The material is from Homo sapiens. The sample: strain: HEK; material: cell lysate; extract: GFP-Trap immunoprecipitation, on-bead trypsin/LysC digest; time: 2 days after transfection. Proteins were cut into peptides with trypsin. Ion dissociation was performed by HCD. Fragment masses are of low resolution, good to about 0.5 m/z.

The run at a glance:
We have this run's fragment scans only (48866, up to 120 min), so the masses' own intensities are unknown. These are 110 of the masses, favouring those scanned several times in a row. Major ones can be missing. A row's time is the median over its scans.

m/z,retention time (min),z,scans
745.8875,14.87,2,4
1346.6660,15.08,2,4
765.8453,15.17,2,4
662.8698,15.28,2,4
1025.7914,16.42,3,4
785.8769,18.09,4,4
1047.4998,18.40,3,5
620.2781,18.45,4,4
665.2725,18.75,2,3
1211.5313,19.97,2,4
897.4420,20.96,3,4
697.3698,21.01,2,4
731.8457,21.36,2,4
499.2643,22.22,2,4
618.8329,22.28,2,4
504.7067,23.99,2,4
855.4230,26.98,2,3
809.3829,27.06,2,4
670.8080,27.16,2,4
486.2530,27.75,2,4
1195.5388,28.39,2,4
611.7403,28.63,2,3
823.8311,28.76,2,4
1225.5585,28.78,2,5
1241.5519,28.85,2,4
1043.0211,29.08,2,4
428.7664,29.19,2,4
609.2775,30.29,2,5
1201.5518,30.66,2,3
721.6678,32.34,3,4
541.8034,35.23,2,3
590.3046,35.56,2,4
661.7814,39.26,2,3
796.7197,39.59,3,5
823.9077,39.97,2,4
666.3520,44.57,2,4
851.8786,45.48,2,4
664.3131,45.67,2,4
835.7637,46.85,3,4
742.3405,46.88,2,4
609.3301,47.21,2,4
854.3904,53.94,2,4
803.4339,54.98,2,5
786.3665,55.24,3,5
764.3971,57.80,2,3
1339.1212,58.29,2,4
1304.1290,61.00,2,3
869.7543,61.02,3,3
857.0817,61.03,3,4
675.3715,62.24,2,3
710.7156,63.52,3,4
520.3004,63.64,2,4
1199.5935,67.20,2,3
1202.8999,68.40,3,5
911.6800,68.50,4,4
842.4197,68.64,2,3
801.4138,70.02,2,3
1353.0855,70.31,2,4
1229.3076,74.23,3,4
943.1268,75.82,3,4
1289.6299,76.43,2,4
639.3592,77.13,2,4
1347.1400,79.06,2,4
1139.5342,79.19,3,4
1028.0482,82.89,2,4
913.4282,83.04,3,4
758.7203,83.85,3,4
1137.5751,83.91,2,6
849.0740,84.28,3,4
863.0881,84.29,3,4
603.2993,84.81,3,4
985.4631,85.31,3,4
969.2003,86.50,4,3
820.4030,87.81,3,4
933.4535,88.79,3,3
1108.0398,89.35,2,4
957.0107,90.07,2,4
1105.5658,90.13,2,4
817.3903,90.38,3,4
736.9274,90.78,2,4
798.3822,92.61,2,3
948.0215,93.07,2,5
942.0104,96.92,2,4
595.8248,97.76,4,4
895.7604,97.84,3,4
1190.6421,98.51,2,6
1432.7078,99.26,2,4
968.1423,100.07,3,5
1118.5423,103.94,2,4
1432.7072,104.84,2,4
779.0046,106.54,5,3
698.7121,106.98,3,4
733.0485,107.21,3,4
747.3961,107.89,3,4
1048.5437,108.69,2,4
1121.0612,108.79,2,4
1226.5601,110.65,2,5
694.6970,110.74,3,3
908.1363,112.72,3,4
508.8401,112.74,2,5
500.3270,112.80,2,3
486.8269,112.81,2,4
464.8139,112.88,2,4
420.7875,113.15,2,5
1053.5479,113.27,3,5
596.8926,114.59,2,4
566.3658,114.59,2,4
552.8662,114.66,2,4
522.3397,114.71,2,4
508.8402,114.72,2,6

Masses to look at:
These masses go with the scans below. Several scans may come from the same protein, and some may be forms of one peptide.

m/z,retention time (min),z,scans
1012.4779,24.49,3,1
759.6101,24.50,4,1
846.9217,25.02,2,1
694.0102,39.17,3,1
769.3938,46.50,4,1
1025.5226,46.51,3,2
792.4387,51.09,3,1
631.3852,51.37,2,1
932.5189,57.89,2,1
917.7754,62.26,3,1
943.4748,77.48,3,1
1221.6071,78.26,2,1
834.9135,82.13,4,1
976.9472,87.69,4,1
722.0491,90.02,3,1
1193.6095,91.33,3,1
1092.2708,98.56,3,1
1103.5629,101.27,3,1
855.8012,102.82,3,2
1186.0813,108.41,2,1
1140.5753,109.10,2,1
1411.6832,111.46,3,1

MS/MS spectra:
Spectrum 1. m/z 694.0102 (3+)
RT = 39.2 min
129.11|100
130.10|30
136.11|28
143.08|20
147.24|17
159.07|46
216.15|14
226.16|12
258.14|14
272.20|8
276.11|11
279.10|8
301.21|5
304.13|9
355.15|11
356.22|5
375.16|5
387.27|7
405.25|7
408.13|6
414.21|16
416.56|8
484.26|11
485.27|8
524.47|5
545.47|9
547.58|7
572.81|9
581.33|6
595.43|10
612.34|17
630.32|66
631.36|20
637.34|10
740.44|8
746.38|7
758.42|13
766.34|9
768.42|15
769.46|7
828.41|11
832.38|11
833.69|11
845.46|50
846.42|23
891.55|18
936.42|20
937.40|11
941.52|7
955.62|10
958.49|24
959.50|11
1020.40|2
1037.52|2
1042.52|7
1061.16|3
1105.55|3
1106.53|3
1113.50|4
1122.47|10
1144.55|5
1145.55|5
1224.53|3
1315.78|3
Fragment ions: 129.11 -> y1-H2O, 136.11 -> immonium Y, 143.08 -> a2, 147.24 -> y1, 159.07 -> immonium W, 258.14 -> y2-H2O, 276.11 -> y2, 387.27 -> y3-H2O, 405.25 -> y3, 414.21 -> b4, 484.26 -> b13^3+, 572.81 -> y9^2+, 612.34 -> y5-H2O, 630.32 -> y5, 631.36 -> y5 iso1, 637.34 -> y16^3+, 758.42 -> y6, 768.42 -> y13^2+, 828.41 -> y7-NH3, 845.46 -> y7, 846.42 -> y7 iso1, 891.55 -> y15^2+, 936.42 -> b9, 937.40 -> b9 iso1, 941.52 -> y8-NH3, 955.62 -> y16^2+, 958.49 -> y8, 959.50 -> y8 iso1, 1105.55 -> b10-NH3, 1122.47 -> b10, 1144.55 -> y9, 1315.78 -> y11
Peptide call: GLKDMGYGNWISKPQEEK
How sure: confident
From: Double-stranded RNA-specific adenosine deaminase (ADAR, P55265)

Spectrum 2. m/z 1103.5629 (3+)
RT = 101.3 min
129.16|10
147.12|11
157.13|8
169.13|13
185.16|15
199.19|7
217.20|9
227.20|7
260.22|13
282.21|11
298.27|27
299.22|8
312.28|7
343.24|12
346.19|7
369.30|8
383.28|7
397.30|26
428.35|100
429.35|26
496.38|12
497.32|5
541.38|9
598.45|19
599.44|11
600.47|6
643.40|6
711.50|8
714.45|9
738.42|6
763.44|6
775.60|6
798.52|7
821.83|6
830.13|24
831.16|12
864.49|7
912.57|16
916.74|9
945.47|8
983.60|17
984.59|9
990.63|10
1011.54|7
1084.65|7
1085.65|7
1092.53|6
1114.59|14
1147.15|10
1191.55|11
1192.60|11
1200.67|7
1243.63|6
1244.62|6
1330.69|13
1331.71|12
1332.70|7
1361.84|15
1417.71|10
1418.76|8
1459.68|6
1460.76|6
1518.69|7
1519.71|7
Fragment ions: 129.16 -> y1-H2O, 147.12 -> y1, 157.13 -> a2, 185.16 -> b2, 199.19 -> b4^2+, 260.22 -> y2, 298.27 -> b3, 369.30 -> a4, 397.30 -> b4, 428.35 -> y4, 429.35 -> y4 iso1, 496.38 -> b5, 497.32 -> b5 iso1, 541.38 -> y5, 598.45 -> y6, 643.40 -> b6, 711.50 -> y7, 714.45 -> b7, 798.52 -> y8, 912.57 -> y9, 983.60 -> y10, 984.59 -> y10 iso1, 1114.59 -> y11, 1200.67 -> b11, 1243.63 -> y12, 1244.62 -> y12 iso1, 1330.69 -> y13, 1417.71 -> y14, 1418.76 -> y14 iso1, 1518.69 -> y15, 1519.71 -> y15 iso1
Peptide call: AILVVFANKQ[Deamidated]DMEQAMTSSEMANSLGLPALK
How sure: doubtful
Alternative assignments: AILVVFANKQDMEQAMTSSEMANSLGLPALK selected as M+1 - doubtful; AILVVFAN[Deamidated]KQDMEQAMTSSEMANSLGLPALK - doubtful
From: ADP-ribosylation factor-like protein 1 (ARL1, P40616)

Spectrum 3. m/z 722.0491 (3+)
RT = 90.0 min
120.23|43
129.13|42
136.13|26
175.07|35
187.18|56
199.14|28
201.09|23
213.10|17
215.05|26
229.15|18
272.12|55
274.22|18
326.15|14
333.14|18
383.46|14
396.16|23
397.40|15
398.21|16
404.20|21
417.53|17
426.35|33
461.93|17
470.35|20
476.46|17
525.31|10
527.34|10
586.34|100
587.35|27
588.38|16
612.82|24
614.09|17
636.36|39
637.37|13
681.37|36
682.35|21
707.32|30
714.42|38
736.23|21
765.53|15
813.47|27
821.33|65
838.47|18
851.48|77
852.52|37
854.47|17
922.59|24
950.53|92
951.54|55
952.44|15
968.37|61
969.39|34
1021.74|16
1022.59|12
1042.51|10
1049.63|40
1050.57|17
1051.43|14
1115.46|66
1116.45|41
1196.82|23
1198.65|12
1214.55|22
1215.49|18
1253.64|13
Fragment ions: 120.23 -> immonium F, 129.13 -> a1, 175.07 -> y1, 333.14 -> y3, 398.21 -> b7^2+, 404.20 -> y4, 426.35 -> b8^2+, 470.35 -> b4, 525.31 -> b10^2+, 636.36 -> y6, 637.37 -> y6 iso1, 681.37 -> b6, 682.35 -> b6 iso1, 707.32 -> y7, 821.33 -> y8, 851.48 -> b8, 852.52 -> b8 iso1, 922.59 -> a9, 950.53 -> b9, 951.54 -> b9 iso1, 968.37 -> y9, 969.39 -> y9 iso1, 1049.63 -> b10, 1050.57 -> b10 iso1, 1115.46 -> y10, 1116.45 -> y10 iso1, 1196.82 -> b11, 1214.55 -> y11, 1215.49 -> y11 iso1
Peptide call: RLISPNLGVVFFNACEAASR
How sure: fairly confident
From: Microtubule-associated protein 1S (MAP1S, Q66K74)

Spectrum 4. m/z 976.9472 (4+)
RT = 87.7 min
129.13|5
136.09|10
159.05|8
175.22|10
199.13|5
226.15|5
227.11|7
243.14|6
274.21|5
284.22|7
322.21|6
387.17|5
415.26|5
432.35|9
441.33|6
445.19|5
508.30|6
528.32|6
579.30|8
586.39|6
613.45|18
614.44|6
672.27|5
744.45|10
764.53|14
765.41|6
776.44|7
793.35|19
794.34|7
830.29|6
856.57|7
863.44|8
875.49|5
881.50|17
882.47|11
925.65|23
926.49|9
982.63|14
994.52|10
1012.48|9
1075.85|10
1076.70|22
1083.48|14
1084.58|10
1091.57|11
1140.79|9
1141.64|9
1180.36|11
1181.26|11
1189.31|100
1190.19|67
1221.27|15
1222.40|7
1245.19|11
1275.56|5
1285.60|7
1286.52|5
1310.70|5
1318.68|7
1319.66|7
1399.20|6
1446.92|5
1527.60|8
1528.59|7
Fragment ions: 175.22 -> y1, 274.21 -> y2, 322.21 -> b3, 432.35 -> b9-H2O^2+, 441.33 -> b9^2+, 508.30 -> b5, 579.30 -> b6, 613.45 -> y5, 614.44 -> y5 iso1, 744.45 -> y6, 764.53 -> b15^2+, 776.44 -> b8-H2O, 793.35 -> y21^3+, 863.44 -> b9-H2O, 875.49 -> y7, 881.50 -> b9, 882.47 -> b9 iso1, 925.65 -> y16^2+, 994.52 -> b10-H2O, 1012.48 -> b10, 1075.85 -> y29^3+ or y19^2+, 1083.48 -> b11, 1084.58 -> b11 iso1, 1091.57 -> y9, 1140.79 -> y20^2+, 1189.31 -> y21^2+, 1285.60 -> b13, 1286.52 -> b13 iso1, 1318.68 -> y11, 1319.66 -> y11 iso1, 1446.92 -> y26^2+, 1527.60 -> b15, 1528.59 -> b15 iso1
Peptide call: ALHGEATNSMASDNQPEGMISESLDNLESMMPNKVR selected as M+1
How sure: leaning
Alternative assignments: ALHGEATNSMASDNQPEGMISESLDN[Deamidated]LESMMPNKVR - doubtful
From: Double-stranded RNA-specific adenosine deaminase (ADAR, P55265)

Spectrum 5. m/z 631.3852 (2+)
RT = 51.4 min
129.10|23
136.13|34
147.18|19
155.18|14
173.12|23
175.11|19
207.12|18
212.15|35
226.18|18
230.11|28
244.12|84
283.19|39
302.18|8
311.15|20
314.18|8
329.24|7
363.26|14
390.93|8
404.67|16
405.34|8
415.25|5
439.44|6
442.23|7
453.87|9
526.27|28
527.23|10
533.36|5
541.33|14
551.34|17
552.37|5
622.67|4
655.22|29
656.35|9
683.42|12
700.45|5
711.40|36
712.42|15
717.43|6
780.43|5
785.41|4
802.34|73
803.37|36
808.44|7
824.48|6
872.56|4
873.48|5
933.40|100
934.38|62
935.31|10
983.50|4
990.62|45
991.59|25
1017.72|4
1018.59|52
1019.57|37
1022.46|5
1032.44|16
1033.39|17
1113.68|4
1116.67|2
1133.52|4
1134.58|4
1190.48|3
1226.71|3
Fragment ions: 129.10 -> y1-H2O, 147.18 -> y1, 226.18 -> y2-H2O, 244.12 -> y2, 404.67 -> b8^2+, 533.36 -> y5-H2O, 541.33 -> b5, 551.34 -> y5, 552.37 -> y5 iso1, 683.42 -> a7, 711.40 -> b7, 712.42 -> b7 iso1, 780.43 -> a8, 808.44 -> b8, 1018.59 -> b10, 1019.57 -> b10 iso1
Peptide call: GLRVDGLPPLPK
How sure: confident
From: Protein FAM89A (FAM89A, Q96GI7)

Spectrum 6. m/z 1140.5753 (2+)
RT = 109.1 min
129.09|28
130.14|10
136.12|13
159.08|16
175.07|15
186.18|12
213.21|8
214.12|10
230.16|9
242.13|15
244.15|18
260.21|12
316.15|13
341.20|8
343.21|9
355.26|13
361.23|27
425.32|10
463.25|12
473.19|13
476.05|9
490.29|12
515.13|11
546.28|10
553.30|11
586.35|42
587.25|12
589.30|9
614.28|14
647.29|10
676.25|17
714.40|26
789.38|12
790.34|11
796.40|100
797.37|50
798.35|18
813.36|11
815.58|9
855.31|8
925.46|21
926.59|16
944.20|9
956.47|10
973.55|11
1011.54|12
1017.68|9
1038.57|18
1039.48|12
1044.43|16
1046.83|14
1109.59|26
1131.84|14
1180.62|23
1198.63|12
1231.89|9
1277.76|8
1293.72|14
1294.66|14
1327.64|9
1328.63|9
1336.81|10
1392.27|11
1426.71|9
Fragment ions: 129.09 -> y1-H2O, 159.08 -> immonium W, 242.13 -> b3-H2O or y2-H2O, 260.21 -> y2 or b3, 343.21 -> b4-H2O or y3-H2O, 361.23 -> y3 or b4, 473.19 -> y4-NH3, 490.29 -> y4, 546.28 -> b6, 589.30 -> y5, 647.29 -> b7, 676.25 -> a8, 789.38 -> a9 or y13^2+, 1017.68 -> y8, 1044.43 -> b11-NH3, 1046.83 -> y19^2+, 1131.84 -> prec-H2O^2+
Peptide call: TSATKGTGLDEAMEWLVETLK
How sure: confident
From: ADP-ribosylation factor-like protein 1 (ARL1, P40616)

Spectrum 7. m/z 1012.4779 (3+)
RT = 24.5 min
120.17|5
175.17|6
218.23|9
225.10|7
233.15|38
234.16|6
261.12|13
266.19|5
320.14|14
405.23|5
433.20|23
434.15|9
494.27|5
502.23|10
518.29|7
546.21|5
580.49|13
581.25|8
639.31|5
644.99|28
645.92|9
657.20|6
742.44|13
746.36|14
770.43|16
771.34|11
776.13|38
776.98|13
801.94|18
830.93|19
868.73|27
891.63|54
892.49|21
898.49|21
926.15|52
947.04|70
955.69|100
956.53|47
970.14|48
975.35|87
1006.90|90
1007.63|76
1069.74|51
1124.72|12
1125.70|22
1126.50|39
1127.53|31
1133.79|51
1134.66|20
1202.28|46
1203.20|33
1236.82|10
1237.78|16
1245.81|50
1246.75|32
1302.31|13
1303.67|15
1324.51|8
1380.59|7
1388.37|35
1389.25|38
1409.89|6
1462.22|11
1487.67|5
Fragment ions: 120.17 -> immonium F, 218.23 -> y2, 233.15 -> a2, 261.12 -> b2, 405.23 -> a4, 433.20 -> b4, 434.15 -> b4 iso1, 518.29 -> a5, 546.21 -> b5, 580.49 -> y9^2+, 644.99 -> y10^2+, 742.44 -> a7, 746.36 -> y6, 770.43 -> b7, 801.94 -> y20^3+, 830.93 -> y21^3+, 868.73 -> y22^3+, 891.63 -> y15^2+, 898.49 -> b8, 926.15 -> y24^3+, 955.69 -> y16^2+, 1006.90 -> prec-H2O^3+, 1069.74 -> y18^2+, 1124.72 -> y19-H2O^2+, 1126.50 -> b10, 1127.53 -> b10 iso1, 1133.79 -> y19^2+, 1202.28 -> y20^2+, 1245.81 -> y21^2+, 1302.31 -> y22^2+, 1388.37 -> y24^2+, 1409.89 -> b24^2+
Peptide call: IFGDLSHQLDQPGHSDEQRERENEAK
How sure: fairly confident
From: Bridging integrator 3 (BIN3, Q9NQY0)

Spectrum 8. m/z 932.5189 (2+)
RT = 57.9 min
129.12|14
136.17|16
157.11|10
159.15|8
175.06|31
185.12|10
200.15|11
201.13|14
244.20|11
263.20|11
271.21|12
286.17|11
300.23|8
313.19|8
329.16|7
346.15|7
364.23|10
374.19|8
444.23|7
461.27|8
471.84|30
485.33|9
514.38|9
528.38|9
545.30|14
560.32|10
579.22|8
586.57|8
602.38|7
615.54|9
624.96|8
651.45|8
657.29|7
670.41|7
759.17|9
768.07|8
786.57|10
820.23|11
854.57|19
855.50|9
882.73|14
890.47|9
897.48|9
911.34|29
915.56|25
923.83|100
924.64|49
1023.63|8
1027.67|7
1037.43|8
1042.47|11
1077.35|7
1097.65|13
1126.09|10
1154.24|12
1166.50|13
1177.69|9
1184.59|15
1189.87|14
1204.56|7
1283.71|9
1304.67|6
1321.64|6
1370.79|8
Fragment ions: 136.17 -> immonium Y, 157.11 -> y1-H2O, 175.06 -> y1, 263.20 -> b2, 286.17 -> y3-NH3, 346.15 -> b3-H2O, 364.23 -> b3, 444.23 -> y5-NH3, 461.27 -> y5, 471.84 -> y9^2+, 560.32 -> y6, 786.57 -> y8, 923.83 -> prec-H2O^2+, 1097.65 -> y11-NH3, 1184.59 -> y12-NH3, 1283.71 -> y13-NH3, 1304.67 -> b12, 1370.79 -> y14-NH3
Peptide call: VYTLSVSGDRLIVGTAGR
How sure: fairly confident
From: Mitotic checkpoint protein BUB3 (BUB3, O43684)

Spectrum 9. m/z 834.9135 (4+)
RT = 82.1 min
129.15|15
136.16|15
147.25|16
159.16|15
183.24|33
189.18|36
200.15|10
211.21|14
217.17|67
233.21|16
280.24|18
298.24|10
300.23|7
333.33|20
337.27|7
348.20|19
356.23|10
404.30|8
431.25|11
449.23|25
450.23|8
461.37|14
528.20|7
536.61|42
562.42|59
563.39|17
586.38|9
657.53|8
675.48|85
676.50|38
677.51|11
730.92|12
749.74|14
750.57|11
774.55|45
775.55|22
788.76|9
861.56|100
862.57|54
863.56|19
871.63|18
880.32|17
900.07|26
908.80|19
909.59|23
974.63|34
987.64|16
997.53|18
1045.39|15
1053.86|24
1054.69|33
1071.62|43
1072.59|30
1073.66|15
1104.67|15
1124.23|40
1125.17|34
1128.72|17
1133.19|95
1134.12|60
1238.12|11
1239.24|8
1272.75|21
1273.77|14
Fragment ions: 129.15 -> y1-H2O, 147.25 -> y1, 189.18 -> a2, 217.17 -> b2, 333.33 -> y3, 348.20 -> b3, 431.25 -> b4-H2O, 449.23 -> b4, 450.23 -> b4 iso1, 461.37 -> y4, 528.20 -> b5-H2O, 536.61 -> y10^2+, 562.42 -> y5, 563.39 -> y5 iso1, 675.48 -> y6, 676.50 -> y6 iso1, 774.55 -> y7, 775.55 -> y7 iso1, 861.56 -> y8, 862.57 -> y8 iso1, 974.63 -> y9, 1071.62 -> y10, 1072.59 -> y10 iso1, 1104.67 -> b18^2+, 1124.23 -> b19-H2O^2+, 1128.72 -> y11, 1133.19 -> b19^2+, 1238.12 -> b21^2+, 1272.75 -> b22-H2O^2+
Peptide call: SEMTPEELQKREEEEFNTGPLSVLTQSVK selected as M+1
How sure: fairly confident
From: Small nuclear ribonucleoprotein Sm D2 (SNRPD2, P62316)

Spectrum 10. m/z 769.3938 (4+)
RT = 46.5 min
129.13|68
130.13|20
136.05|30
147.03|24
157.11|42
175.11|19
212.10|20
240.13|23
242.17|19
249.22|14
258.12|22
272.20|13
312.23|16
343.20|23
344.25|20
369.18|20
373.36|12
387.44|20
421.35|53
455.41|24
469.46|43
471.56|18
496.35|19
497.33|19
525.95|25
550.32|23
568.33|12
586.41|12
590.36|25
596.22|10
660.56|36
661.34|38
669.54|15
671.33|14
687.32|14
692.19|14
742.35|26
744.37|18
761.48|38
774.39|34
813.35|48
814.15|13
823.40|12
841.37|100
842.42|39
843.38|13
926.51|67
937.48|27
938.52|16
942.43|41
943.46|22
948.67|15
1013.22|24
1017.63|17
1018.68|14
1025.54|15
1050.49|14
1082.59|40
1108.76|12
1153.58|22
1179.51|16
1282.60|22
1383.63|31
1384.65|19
Fragment ions: 129.13 -> y1-H2O, 136.05 -> immonium Y, 147.03 -> y1, 157.11 -> a2, 240.13 -> y4^2+, 258.12 -> y2-NH3, 272.20 -> b3, 369.18 -> b4-H2O, 421.35 -> y8^2+, 469.46 -> b8^2+, 525.95 -> b9^2+, 550.32 -> y5, 590.36 -> b10^2+, 661.34 -> b6, 669.54 -> b12^2+, 687.32 -> y6, 744.37 -> y7, 774.39 -> b7, 813.35 -> y15^2+, 823.40 -> y8-H2O, 841.37 -> y8, 842.42 -> y8 iso1, 937.48 -> b8, 938.52 -> b8 iso1, 942.43 -> y9, 943.46 -> y9 iso1, 948.67 -> y18^2+, 1013.22 -> y19^2+, 1017.63 -> b18^2+, 1050.49 -> b9, 1108.76 -> b20-H2O^2+, 1179.51 -> b10, 1383.63 -> y13, 1384.65 -> y13 iso1
Peptide call: ALSDHHIYLEGTLLKPNMVTPGHACTQK
How sure: fairly confident
From: Fructose-bisphosphate aldolase A (ALDOA, P04075)

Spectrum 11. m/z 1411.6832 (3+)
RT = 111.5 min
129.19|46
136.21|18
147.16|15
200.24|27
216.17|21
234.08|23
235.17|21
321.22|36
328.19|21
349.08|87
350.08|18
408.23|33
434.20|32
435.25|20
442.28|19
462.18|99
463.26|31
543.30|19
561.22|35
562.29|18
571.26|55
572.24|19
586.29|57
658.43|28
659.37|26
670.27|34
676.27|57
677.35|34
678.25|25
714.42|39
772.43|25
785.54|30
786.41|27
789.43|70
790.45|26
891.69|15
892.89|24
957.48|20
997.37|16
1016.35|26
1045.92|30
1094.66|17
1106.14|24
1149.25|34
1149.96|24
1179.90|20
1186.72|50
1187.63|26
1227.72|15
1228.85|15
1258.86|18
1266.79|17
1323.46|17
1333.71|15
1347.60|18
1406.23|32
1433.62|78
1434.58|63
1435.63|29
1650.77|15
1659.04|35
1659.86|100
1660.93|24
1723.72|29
Fragment ions: 136.21 -> immonium Y, 147.16 -> y1, 216.17 -> y2-H2O, 234.08 -> y2, 321.22 -> y3, 349.08 -> b3, 350.08 -> b3 iso1, 408.23 -> y4, 434.20 -> a4, 462.18 -> b4, 463.26 -> b4 iso1, 543.30 -> b5-H2O or b10^2+, 561.22 -> b5, 571.26 -> y5, 572.24 -> y5 iso1, 670.27 -> y6, 676.27 -> b6, 772.43 -> b7-NH3, 789.43 -> b7, 790.45 -> b7 iso1, 1045.92 -> y19^2+, 1106.14 -> b30^3+ or y30^3+, 1149.25 -> y31^3+, 1186.72 -> y32^3+, 1258.86 -> b23^2+, 1266.79 -> y23^2+, 1333.71 -> y36^3+, 1433.62 -> y13, 1434.58 -> y13 iso1, 1659.04 -> y30^2+
Peptide call: SFNIVDIKPANMEELTEVITAAEFHPNSCNTFVYSSSK
How sure: fairly confident
From: Serine/threonine-protein phosphatase 2A 55 kDa regulatory subunit B alpha isoform (PPP2R2A, P63151)

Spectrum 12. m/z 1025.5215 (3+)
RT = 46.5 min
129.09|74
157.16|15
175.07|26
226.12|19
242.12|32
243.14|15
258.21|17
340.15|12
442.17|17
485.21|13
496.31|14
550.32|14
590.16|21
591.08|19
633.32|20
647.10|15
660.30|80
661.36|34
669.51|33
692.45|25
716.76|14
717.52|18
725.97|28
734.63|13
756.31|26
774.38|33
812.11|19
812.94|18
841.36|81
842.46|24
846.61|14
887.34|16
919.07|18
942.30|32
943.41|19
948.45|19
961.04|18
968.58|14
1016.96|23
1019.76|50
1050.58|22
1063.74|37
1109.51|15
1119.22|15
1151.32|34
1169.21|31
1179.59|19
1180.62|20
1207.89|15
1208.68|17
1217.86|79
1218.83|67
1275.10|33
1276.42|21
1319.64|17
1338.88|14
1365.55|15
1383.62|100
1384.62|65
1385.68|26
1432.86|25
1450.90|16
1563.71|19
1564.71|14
Same neutral mass as scan 10, in a different charge state and at about the same time. The peaks in common include scan 10's b9, b10, b12^2+, y5, y8, y9, y13 and y18^2+.
Fragment ions: 129.09 -> y1-H2O, 157.16 -> a2, 258.21 -> y2-NH3, 550.32 -> y5, 669.51 -> b12^2+, 692.45 -> y13^2+, 725.97 -> b13^2+, 756.31 -> y14^2+ or b7-H2O, 774.38 -> b7, 841.36 -> y8, 842.46 -> y8 iso1, 846.61 -> b15^2+, 942.30 -> y9, 943.41 -> y9 iso1, 948.45 -> y18^2+, 1019.76 -> prec-H2O^3+, 1050.58 -> b9, 1151.32 -> y21^2+, 1179.59 -> b10, 1207.89 -> y22^2+, 1276.42 -> y23^2+, 1319.64 -> b12-H2O, 1365.55 -> y13-H2O, 1383.62 -> y13, 1384.62 -> y13 iso1, 1563.71 -> b14, 1564.71 -> b14 iso1
Peptide call: ALSDHHIYLEGTLLKPNMVTPGHACTQK
How sure: fairly confident
From: Fructose-bisphosphate aldolase A (ALDOA, P04075)

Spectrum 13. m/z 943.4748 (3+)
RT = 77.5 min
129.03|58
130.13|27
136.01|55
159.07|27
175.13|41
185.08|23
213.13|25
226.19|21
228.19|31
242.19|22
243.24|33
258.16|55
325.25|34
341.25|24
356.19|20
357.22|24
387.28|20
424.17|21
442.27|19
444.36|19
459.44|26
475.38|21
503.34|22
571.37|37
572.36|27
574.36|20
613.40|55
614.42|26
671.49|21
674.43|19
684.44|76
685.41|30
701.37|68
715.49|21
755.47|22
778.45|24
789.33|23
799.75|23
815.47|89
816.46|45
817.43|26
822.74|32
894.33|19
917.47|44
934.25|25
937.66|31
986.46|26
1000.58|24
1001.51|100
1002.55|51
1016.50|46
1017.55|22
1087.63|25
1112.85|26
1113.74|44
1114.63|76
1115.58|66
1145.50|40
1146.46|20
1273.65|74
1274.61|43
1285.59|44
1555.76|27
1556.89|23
Fragment ions: 159.07 -> immonium W, 175.13 -> y1, 226.19 -> b2-H2O, 387.28 -> y3, 459.44 -> b8^2+, 574.36 -> b5, 613.40 -> y5, 614.42 -> y5 iso1, 684.44 -> y6, 685.41 -> y6 iso1, 778.45 -> y14^2+, 789.33 -> b7, 815.47 -> y7, 816.46 -> y7 iso1, 917.47 -> b8, 937.66 -> prec-H2O^3+, 1001.51 -> y8, 1002.55 -> y8 iso1, 1016.50 -> b9, 1017.55 -> b9 iso1, 1114.63 -> y9, 1115.58 -> y9 iso1, 1145.50 -> b10, 1146.46 -> b10 iso1, 1273.65 -> b11, 1274.61 -> b11 iso1, 1555.76 -> y14, 1556.89 -> y14 iso1
Peptide call: SRWSGSQQVEQPTGSVLWMAPEVIR
How sure: confident
From: RAF proto-oncogene serine/threonine-protein kinase (RAF1, P04049)

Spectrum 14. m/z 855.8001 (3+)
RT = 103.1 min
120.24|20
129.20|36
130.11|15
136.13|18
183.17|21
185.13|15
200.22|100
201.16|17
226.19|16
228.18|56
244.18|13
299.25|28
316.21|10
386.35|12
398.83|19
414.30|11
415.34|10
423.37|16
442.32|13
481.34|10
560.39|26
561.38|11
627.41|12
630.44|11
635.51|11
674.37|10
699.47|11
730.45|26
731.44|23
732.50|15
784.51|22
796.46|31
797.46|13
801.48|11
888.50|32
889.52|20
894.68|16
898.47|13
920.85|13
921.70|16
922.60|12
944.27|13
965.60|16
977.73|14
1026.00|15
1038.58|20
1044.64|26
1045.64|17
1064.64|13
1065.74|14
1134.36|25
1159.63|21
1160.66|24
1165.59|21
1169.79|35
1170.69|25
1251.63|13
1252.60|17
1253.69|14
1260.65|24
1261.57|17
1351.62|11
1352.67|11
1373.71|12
Fragment ions: 129.20 -> y1-H2O, 136.13 -> immonium Y, 200.22 -> a2, 228.18 -> b2, 299.25 -> b3, 386.35 -> b4, 423.37 -> y3, 481.34 -> b5-H2O, 560.39 -> y4, 561.38 -> y4 iso1, 784.51 -> y6-NH3, 801.48 -> y6, 888.50 -> y7, 889.52 -> y7 iso1, 965.60 -> b9, 977.73 -> y17^2+, 1044.64 -> y9, 1045.64 -> y9 iso1, 1064.64 -> b10, 1134.36 -> y20^2+, 1159.63 -> y10, 1169.79 -> y21^2+, 1260.65 -> y11, 1261.57 -> y11 iso1, 1373.71 -> y12
Peptide call: NLASLLLHCVQLTDGVSQIHYIK
How sure: fairly confident
From: tRNA (32-2'-O)-methyltransferase regulator THADA (THADA, Q6YHU6)

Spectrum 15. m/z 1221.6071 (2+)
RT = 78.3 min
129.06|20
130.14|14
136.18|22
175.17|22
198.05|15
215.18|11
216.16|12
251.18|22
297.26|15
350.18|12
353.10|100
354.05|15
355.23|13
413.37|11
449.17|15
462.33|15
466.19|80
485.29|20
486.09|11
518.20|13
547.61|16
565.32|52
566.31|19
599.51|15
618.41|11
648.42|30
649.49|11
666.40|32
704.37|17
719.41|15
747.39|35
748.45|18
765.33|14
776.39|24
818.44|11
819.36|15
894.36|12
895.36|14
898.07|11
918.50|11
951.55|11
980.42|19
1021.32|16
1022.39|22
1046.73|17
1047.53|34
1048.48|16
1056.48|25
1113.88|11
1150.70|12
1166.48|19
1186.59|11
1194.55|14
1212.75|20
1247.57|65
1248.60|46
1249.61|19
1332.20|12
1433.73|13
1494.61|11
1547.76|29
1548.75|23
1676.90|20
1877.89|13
Fragment ions: 175.17 -> y1, 198.05 -> b2-H2O, 216.16 -> b2, 353.10 -> b3, 354.05 -> b3 iso1, 449.17 -> b4-NH3, 462.33 -> y4, 466.19 -> b4, 565.32 -> b5, 566.31 -> b5 iso1, 648.42 -> b6-H2O, 649.49 -> b6-H2O iso1, 666.40 -> b6, 719.41 -> y7, 747.39 -> b7-H2O, 765.33 -> b7, 818.44 -> y8, 894.36 -> b8, 951.55 -> b9, 980.42 -> a10, 1022.39 -> y10, 1113.88 -> y21^2+, 1150.70 -> y11, 1194.55 -> b11, 1247.57 -> y12, 1248.60 -> y12 iso1, 1433.73 -> y13, 1547.76 -> y15, 1676.90 -> y16
Peptide call: TNHLVTVEGGWPQFGVGAEICAR selected as M+1
How sure: fairly confident
From: Pyruvate dehydrogenase E1 component subunit beta, mitochondrial (PDHB, P11177)

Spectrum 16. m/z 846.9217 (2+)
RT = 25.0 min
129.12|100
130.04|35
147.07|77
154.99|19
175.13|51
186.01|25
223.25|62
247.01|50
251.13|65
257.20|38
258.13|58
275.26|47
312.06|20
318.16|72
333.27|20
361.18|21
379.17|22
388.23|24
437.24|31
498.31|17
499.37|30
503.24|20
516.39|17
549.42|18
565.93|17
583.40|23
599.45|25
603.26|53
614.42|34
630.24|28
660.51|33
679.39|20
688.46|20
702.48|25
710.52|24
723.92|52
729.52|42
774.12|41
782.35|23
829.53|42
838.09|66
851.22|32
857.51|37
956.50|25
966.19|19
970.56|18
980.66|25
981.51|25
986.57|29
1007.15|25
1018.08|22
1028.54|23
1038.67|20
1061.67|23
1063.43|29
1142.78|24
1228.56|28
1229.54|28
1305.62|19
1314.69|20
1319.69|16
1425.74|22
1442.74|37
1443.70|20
Fragment ions: 129.12 -> y1-H2O, 147.07 -> y1, 247.01 -> b2, 257.20 -> y2-H2O, 275.26 -> y2, 318.16 -> b3, 388.23 -> y3, 437.24 -> a4, 498.31 -> y4-H2O, 516.39 -> y4, 630.24 -> y5, 679.39 -> a6 or y11-H2O^2+, 688.46 -> y11^2+, 723.92 -> y12^2+, 729.52 -> y6, 774.12 -> b13^2+, 838.09 -> prec-H2O^2+, 857.51 -> y7, 986.57 -> y8, 1063.43 -> b9, 1228.56 -> y10, 1305.62 -> b11
Peptide call: MDAFNQEKVNQIQK
How sure: confident
From: Bridging integrator 3 (BIN3, Q9NQY0)

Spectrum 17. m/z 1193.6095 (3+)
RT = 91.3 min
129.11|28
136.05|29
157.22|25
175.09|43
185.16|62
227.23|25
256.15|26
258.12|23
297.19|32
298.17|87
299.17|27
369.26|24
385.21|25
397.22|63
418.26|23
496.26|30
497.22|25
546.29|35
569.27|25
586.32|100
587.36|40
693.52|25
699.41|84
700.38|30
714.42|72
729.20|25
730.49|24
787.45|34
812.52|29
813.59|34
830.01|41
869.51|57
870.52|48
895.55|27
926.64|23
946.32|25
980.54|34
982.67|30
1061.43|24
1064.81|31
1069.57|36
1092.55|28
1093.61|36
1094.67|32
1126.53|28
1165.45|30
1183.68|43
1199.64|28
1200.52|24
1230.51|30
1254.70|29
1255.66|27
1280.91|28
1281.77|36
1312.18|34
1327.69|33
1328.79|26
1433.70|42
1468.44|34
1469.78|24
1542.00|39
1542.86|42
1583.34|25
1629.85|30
Fragment ions: 157.22 -> a2 or y1-H2O, 175.09 -> y1, 185.16 -> b2, 298.17 -> b3, 369.26 -> a4, 397.22 -> b4, 418.26 -> y3, 496.26 -> b5, 693.52 -> y13^2+, 699.41 -> y6, 700.38 -> y6 iso1, 714.42 -> b7, 730.49 -> b13^2+, 812.52 -> y7, 830.01 -> b15^2+, 869.51 -> y8, 895.55 -> y17^2+ or b16^2+, 946.32 -> b17^2+, 980.54 -> b18-H2O^2+, 982.67 -> y9, 1069.57 -> y10, 1183.68 -> y11, 1199.64 -> b11, 1200.52 -> b11 iso1, 1254.70 -> y12, 1312.18 -> y24^2+, 1468.44 -> y27^2+, 1542.00 -> y28^2+
Peptide call: AILVVFANKQDMEQAMTSSEMANSLGLPALKDR
How sure: confident
From: ADP-ribosylation factor-like protein 1 (ARL1, P40616)

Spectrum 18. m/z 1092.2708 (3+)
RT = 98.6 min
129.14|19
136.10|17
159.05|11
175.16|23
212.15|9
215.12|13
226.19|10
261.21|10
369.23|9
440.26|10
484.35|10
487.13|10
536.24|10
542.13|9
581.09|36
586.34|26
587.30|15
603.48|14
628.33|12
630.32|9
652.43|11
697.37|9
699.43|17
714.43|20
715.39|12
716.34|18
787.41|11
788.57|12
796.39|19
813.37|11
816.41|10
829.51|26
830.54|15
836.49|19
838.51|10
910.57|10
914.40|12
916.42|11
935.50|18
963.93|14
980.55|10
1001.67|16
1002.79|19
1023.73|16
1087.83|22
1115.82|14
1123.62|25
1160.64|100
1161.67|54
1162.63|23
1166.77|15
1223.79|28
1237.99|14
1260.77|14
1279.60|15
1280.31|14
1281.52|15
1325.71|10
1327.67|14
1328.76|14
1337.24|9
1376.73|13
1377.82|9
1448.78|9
Fragment ions: 175.16 -> y1, 215.12 -> b2, 581.09 -> y10^2+, 628.33 -> y5, 630.32 -> y11^2+, 699.43 -> y6, 716.34 -> b6, 788.57 -> y14^2+, 829.51 -> b7, 830.54 -> b7 iso1, 836.49 -> y7, 916.42 -> b8, 935.50 -> y8, 1001.67 -> y18-H2O^2+ or a9, 1087.83 -> y20^2+, 1160.64 -> y10, 1161.67 -> y10 iso1
Peptide call: ITMKELISLAGPTDDIQSTVPQVHALNILR selected as M+1
How sure: leaning
Alternative assignments: ITMKELISLAGPTDDIQSTVPQ[Deamidated]VHALNILR - doubtful
The 1 Da shift has two readings: isotope or deamidation.
From: tRNA (32-2'-O)-methyltransferase regulator THADA (THADA, Q6YHU6)

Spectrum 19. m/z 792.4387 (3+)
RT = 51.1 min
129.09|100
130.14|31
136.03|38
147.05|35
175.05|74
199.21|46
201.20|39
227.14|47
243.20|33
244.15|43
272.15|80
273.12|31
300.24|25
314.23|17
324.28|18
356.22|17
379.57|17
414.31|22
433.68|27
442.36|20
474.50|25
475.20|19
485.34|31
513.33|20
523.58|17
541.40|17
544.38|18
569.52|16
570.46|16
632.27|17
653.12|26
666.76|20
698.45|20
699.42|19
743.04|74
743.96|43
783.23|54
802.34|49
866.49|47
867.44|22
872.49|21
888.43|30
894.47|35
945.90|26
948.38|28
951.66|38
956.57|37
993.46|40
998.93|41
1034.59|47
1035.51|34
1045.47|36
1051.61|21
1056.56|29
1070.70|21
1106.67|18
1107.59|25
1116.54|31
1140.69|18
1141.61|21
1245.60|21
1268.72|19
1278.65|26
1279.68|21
Fragment ions: 129.09 -> y1-H2O, 147.05 -> y1, 201.20 -> a2, 227.14 -> y2-NH3, 244.15 -> y2, 414.31 -> y7^2+, 442.36 -> y4, 698.45 -> y6, 894.47 -> b8, 956.57 -> y8, 993.46 -> b9, 1051.61 -> y9-H2O, 1106.67 -> b10, 1140.69 -> y10, 1268.72 -> y11
Peptide call: EVPRAPEDVIQALEEKKPTPK selected as M+1
How sure: confident
From: RNA N(6)-adenosine-methyltransferase METTL16 (METTL16, Q86W50)

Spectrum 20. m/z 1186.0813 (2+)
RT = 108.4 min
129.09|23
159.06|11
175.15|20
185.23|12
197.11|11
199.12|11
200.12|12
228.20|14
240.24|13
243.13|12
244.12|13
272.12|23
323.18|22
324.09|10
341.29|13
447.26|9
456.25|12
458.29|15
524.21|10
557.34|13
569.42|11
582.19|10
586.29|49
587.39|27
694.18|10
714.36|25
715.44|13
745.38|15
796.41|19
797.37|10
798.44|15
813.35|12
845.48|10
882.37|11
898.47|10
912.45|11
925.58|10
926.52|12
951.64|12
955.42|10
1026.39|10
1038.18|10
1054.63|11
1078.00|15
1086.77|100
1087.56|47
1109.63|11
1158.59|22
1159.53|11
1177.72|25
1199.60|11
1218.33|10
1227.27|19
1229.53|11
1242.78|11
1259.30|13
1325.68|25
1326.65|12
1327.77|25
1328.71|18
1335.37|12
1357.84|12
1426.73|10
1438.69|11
Fragment ions: 159.06 -> immonium W, 175.15 -> y1, 200.12 -> b2, 524.21 -> y3, 694.18 -> y5, 912.45 -> y7, 925.58 -> y15^2+, 1026.39 -> y8, 1038.18 -> y17^2+, 1086.77 -> y18^2+, 1325.68 -> y11, 1326.65 -> y11 iso1, 1327.77 -> b12-H2O, 1328.71 -> b12-H2O iso1, 1438.69 -> y12
Peptide call: QAPPQYTFIGELNSMGIWYR
How sure: confident
From: Multivesicular body subunit 12B (MVB12B, Q9H7P6)

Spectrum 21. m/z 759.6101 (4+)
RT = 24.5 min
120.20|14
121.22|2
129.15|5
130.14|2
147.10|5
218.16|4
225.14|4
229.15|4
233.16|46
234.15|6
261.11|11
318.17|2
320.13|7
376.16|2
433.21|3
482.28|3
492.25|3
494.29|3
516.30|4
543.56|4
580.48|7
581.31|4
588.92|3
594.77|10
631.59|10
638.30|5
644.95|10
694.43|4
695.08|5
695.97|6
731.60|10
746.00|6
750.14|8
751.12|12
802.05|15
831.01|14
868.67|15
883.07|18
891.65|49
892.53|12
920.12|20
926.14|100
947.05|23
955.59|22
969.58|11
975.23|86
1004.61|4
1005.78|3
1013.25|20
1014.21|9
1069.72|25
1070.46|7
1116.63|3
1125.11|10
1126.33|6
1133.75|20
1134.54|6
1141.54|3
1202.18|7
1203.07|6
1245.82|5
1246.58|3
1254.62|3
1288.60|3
The same neutral mass as scan 7, at another charge and at about the same time. The peaks in common include that scan's y18^2+, y19^2+, y20^2+, y20^3+, y21^2+, y21^3+, y22^3+ and y24^3+.
Fragment ions: 120.20 -> immonium F, 129.15 -> y1-H2O, 147.10 -> y1, 218.16 -> y2, 233.16 -> a2, 261.11 -> b2, 318.17 -> b3, 433.21 -> b4, 580.48 -> y9^2+, 594.77 -> y15^3+, 644.95 -> y10^2+, 695.97 -> b13-H2O^2+, 746.00 -> y12^2+, 802.05 -> y20^3+, 831.01 -> y21^3+, 868.67 -> y22^3+, 891.65 -> y15^2+, 926.14 -> y24^3+, 955.59 -> y16^2+, 975.23 -> y25^3+, 1013.25 -> y17^2+, 1069.72 -> y18^2+, 1133.75 -> y19^2+, 1141.54 -> y9-H2O, 1202.18 -> y20^2+, 1245.82 -> y21^2+, 1254.62 -> b11, 1288.60 -> y10
Peptide call: IFGDLSHQLDQPGHSDEQRERENEAK
How sure: confident
From: Bridging integrator 3 (BIN3, Q9NQY0)

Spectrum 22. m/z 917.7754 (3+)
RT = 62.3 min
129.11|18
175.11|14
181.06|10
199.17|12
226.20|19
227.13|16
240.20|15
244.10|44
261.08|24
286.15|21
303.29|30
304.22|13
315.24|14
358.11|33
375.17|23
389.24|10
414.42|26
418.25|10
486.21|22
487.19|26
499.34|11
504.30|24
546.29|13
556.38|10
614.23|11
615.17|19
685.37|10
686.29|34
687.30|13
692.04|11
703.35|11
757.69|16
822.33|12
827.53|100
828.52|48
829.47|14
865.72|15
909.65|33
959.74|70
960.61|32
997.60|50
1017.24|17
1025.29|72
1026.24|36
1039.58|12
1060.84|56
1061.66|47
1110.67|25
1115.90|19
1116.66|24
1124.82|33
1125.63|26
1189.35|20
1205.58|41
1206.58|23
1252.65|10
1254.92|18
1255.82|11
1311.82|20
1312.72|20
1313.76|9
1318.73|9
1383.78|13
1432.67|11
Fragment ions: 129.11 -> y1-H2O, 226.20 -> b2-H2O, 244.10 -> b2, 303.29 -> y2, 358.11 -> b3-NH3, 375.17 -> b3, 414.42 -> y7^2+, 418.25 -> y3, 486.21 -> b4-H2O, 487.19 -> b4-NH3, 499.34 -> y9^2+ or y14-H2O^3+, 504.30 -> b4, 546.29 -> y4, 614.23 -> b5-H2O, 615.17 -> b5-NH3, 685.37 -> b12^2+ or b6-H2O, 686.29 -> b6-NH3, 687.30 -> b6-NH3 iso1, 692.04 -> y13^2+, 703.35 -> b6, 757.69 -> y14^2+, 822.33 -> y15^2+, 827.53 -> y7, 828.52 -> y7 iso1, 865.72 -> y16^2+, 959.74 -> y18^2+, 997.60 -> y9, 1025.29 -> y19^2+, 1060.84 -> y20^2+, 1110.67 -> y10, 1124.82 -> y21^2+, 1189.35 -> y22^2+, 1254.92 -> y23^2+, 1311.82 -> y12, 1312.72 -> y12 iso1
Peptide call: QDMEQAMTSSEMANSLGLPALKDRK
How sure: confident
From: ADP-ribosylation factor-like protein 1 (ARL1, P40616)

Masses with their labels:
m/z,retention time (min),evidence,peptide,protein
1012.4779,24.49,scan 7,IFGDLSHQLDQPGHSDEQRERENEAK,BIN3
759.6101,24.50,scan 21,IFGDLSHQLDQPGHSDEQRERENEAK,BIN3
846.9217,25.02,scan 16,MDAFNQEKVNQIQK,BIN3
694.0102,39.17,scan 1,GLKDMGYGNWISKPQEEK,ADAR
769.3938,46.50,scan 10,ALSDHHIYLEGTLLKPNMVTPGHACTQK,ALDOA
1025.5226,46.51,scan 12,ALSDHHIYLEGTLLKPNMVTPGHACTQK,ALDOA
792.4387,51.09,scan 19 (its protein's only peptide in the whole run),EVPRAPEDVIQALEEKKPTPK selected as M+1,METTL16 (rests on one peptide)
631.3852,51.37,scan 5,GLRVDGLPPLPK,FAM89A
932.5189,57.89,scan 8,VYTLSVSGDRLIVGTAGR,BUB3
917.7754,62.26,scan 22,QDMEQAMTSSEMANSLGLPALKDRK,ARL1
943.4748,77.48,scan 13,SRWSGSQQVEQPTGSVLWMAPEVIR,RAF1
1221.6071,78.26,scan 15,TNHLVTVEGGWPQFGVGAEICAR selected as M+1,PDHB
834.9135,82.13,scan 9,SEMTPEELQKREEEEFNTGPLSVLTQSVK selected as M+1,SNRPD2
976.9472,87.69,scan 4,ALHGEATNSMASDNQPEGMISESLDNLESMMPNKVR selected as M+1 (modification uncertain),ADAR
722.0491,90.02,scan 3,RLISPNLGVVFFNACEAASR,MAP1S
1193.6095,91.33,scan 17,AILVVFANKQDMEQAMTSSEMANSLGLPALKDR,ARL1
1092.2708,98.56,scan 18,ITMKELISLAGPTDDIQSTVPQVHALNILR selected as M+1 (uncertain),THADA
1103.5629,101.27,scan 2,AILVVFANKQ[Deamidated]DMEQAMTSSEMANSLGLPALK (modification uncertain),ARL1
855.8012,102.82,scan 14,NLASLLLHCVQLTDGVSQIHYIK,THADA
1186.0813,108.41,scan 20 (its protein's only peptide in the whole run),QAPPQYTFIGELNSMGIWYR,MVB12B (rests on one peptide)
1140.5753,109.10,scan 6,TSATKGTGLDEAMEWLVETLK,ARL1
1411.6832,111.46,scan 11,SFNIVDIKPANMEELTEVITAAEFHPNSCNTFVYSSSK,PPP2R2A

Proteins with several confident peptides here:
- Scans 1 and 4: 2 peptides of Double-stranded RNA-specific adenosine deaminase (ADAR, P55265). These scans cover residues 679-714 and 1202-1219 of its 1226 residues.
- Scans 2, 6, 17 and 22: 4 peptides of ADP-ribosylation factor-like protein 1 (ARL1, P40616). These scans cover residues 119-152 and 158-178 of its 181 residues.
- Scans 7, 16 and 21: 2 peptides of Bridging integrator 3 (BIN3, Q9NQY0). These scans cover residues 92-105 and 215-240 of its 253 residues.
- Scans 14 and 18: 2 peptides of tRNA (32-2'-O)-methyltransferase regulator THADA (THADA, Q6YHU6). These scans cover residues 34-56 and 1186-1215 of its 1953 residues.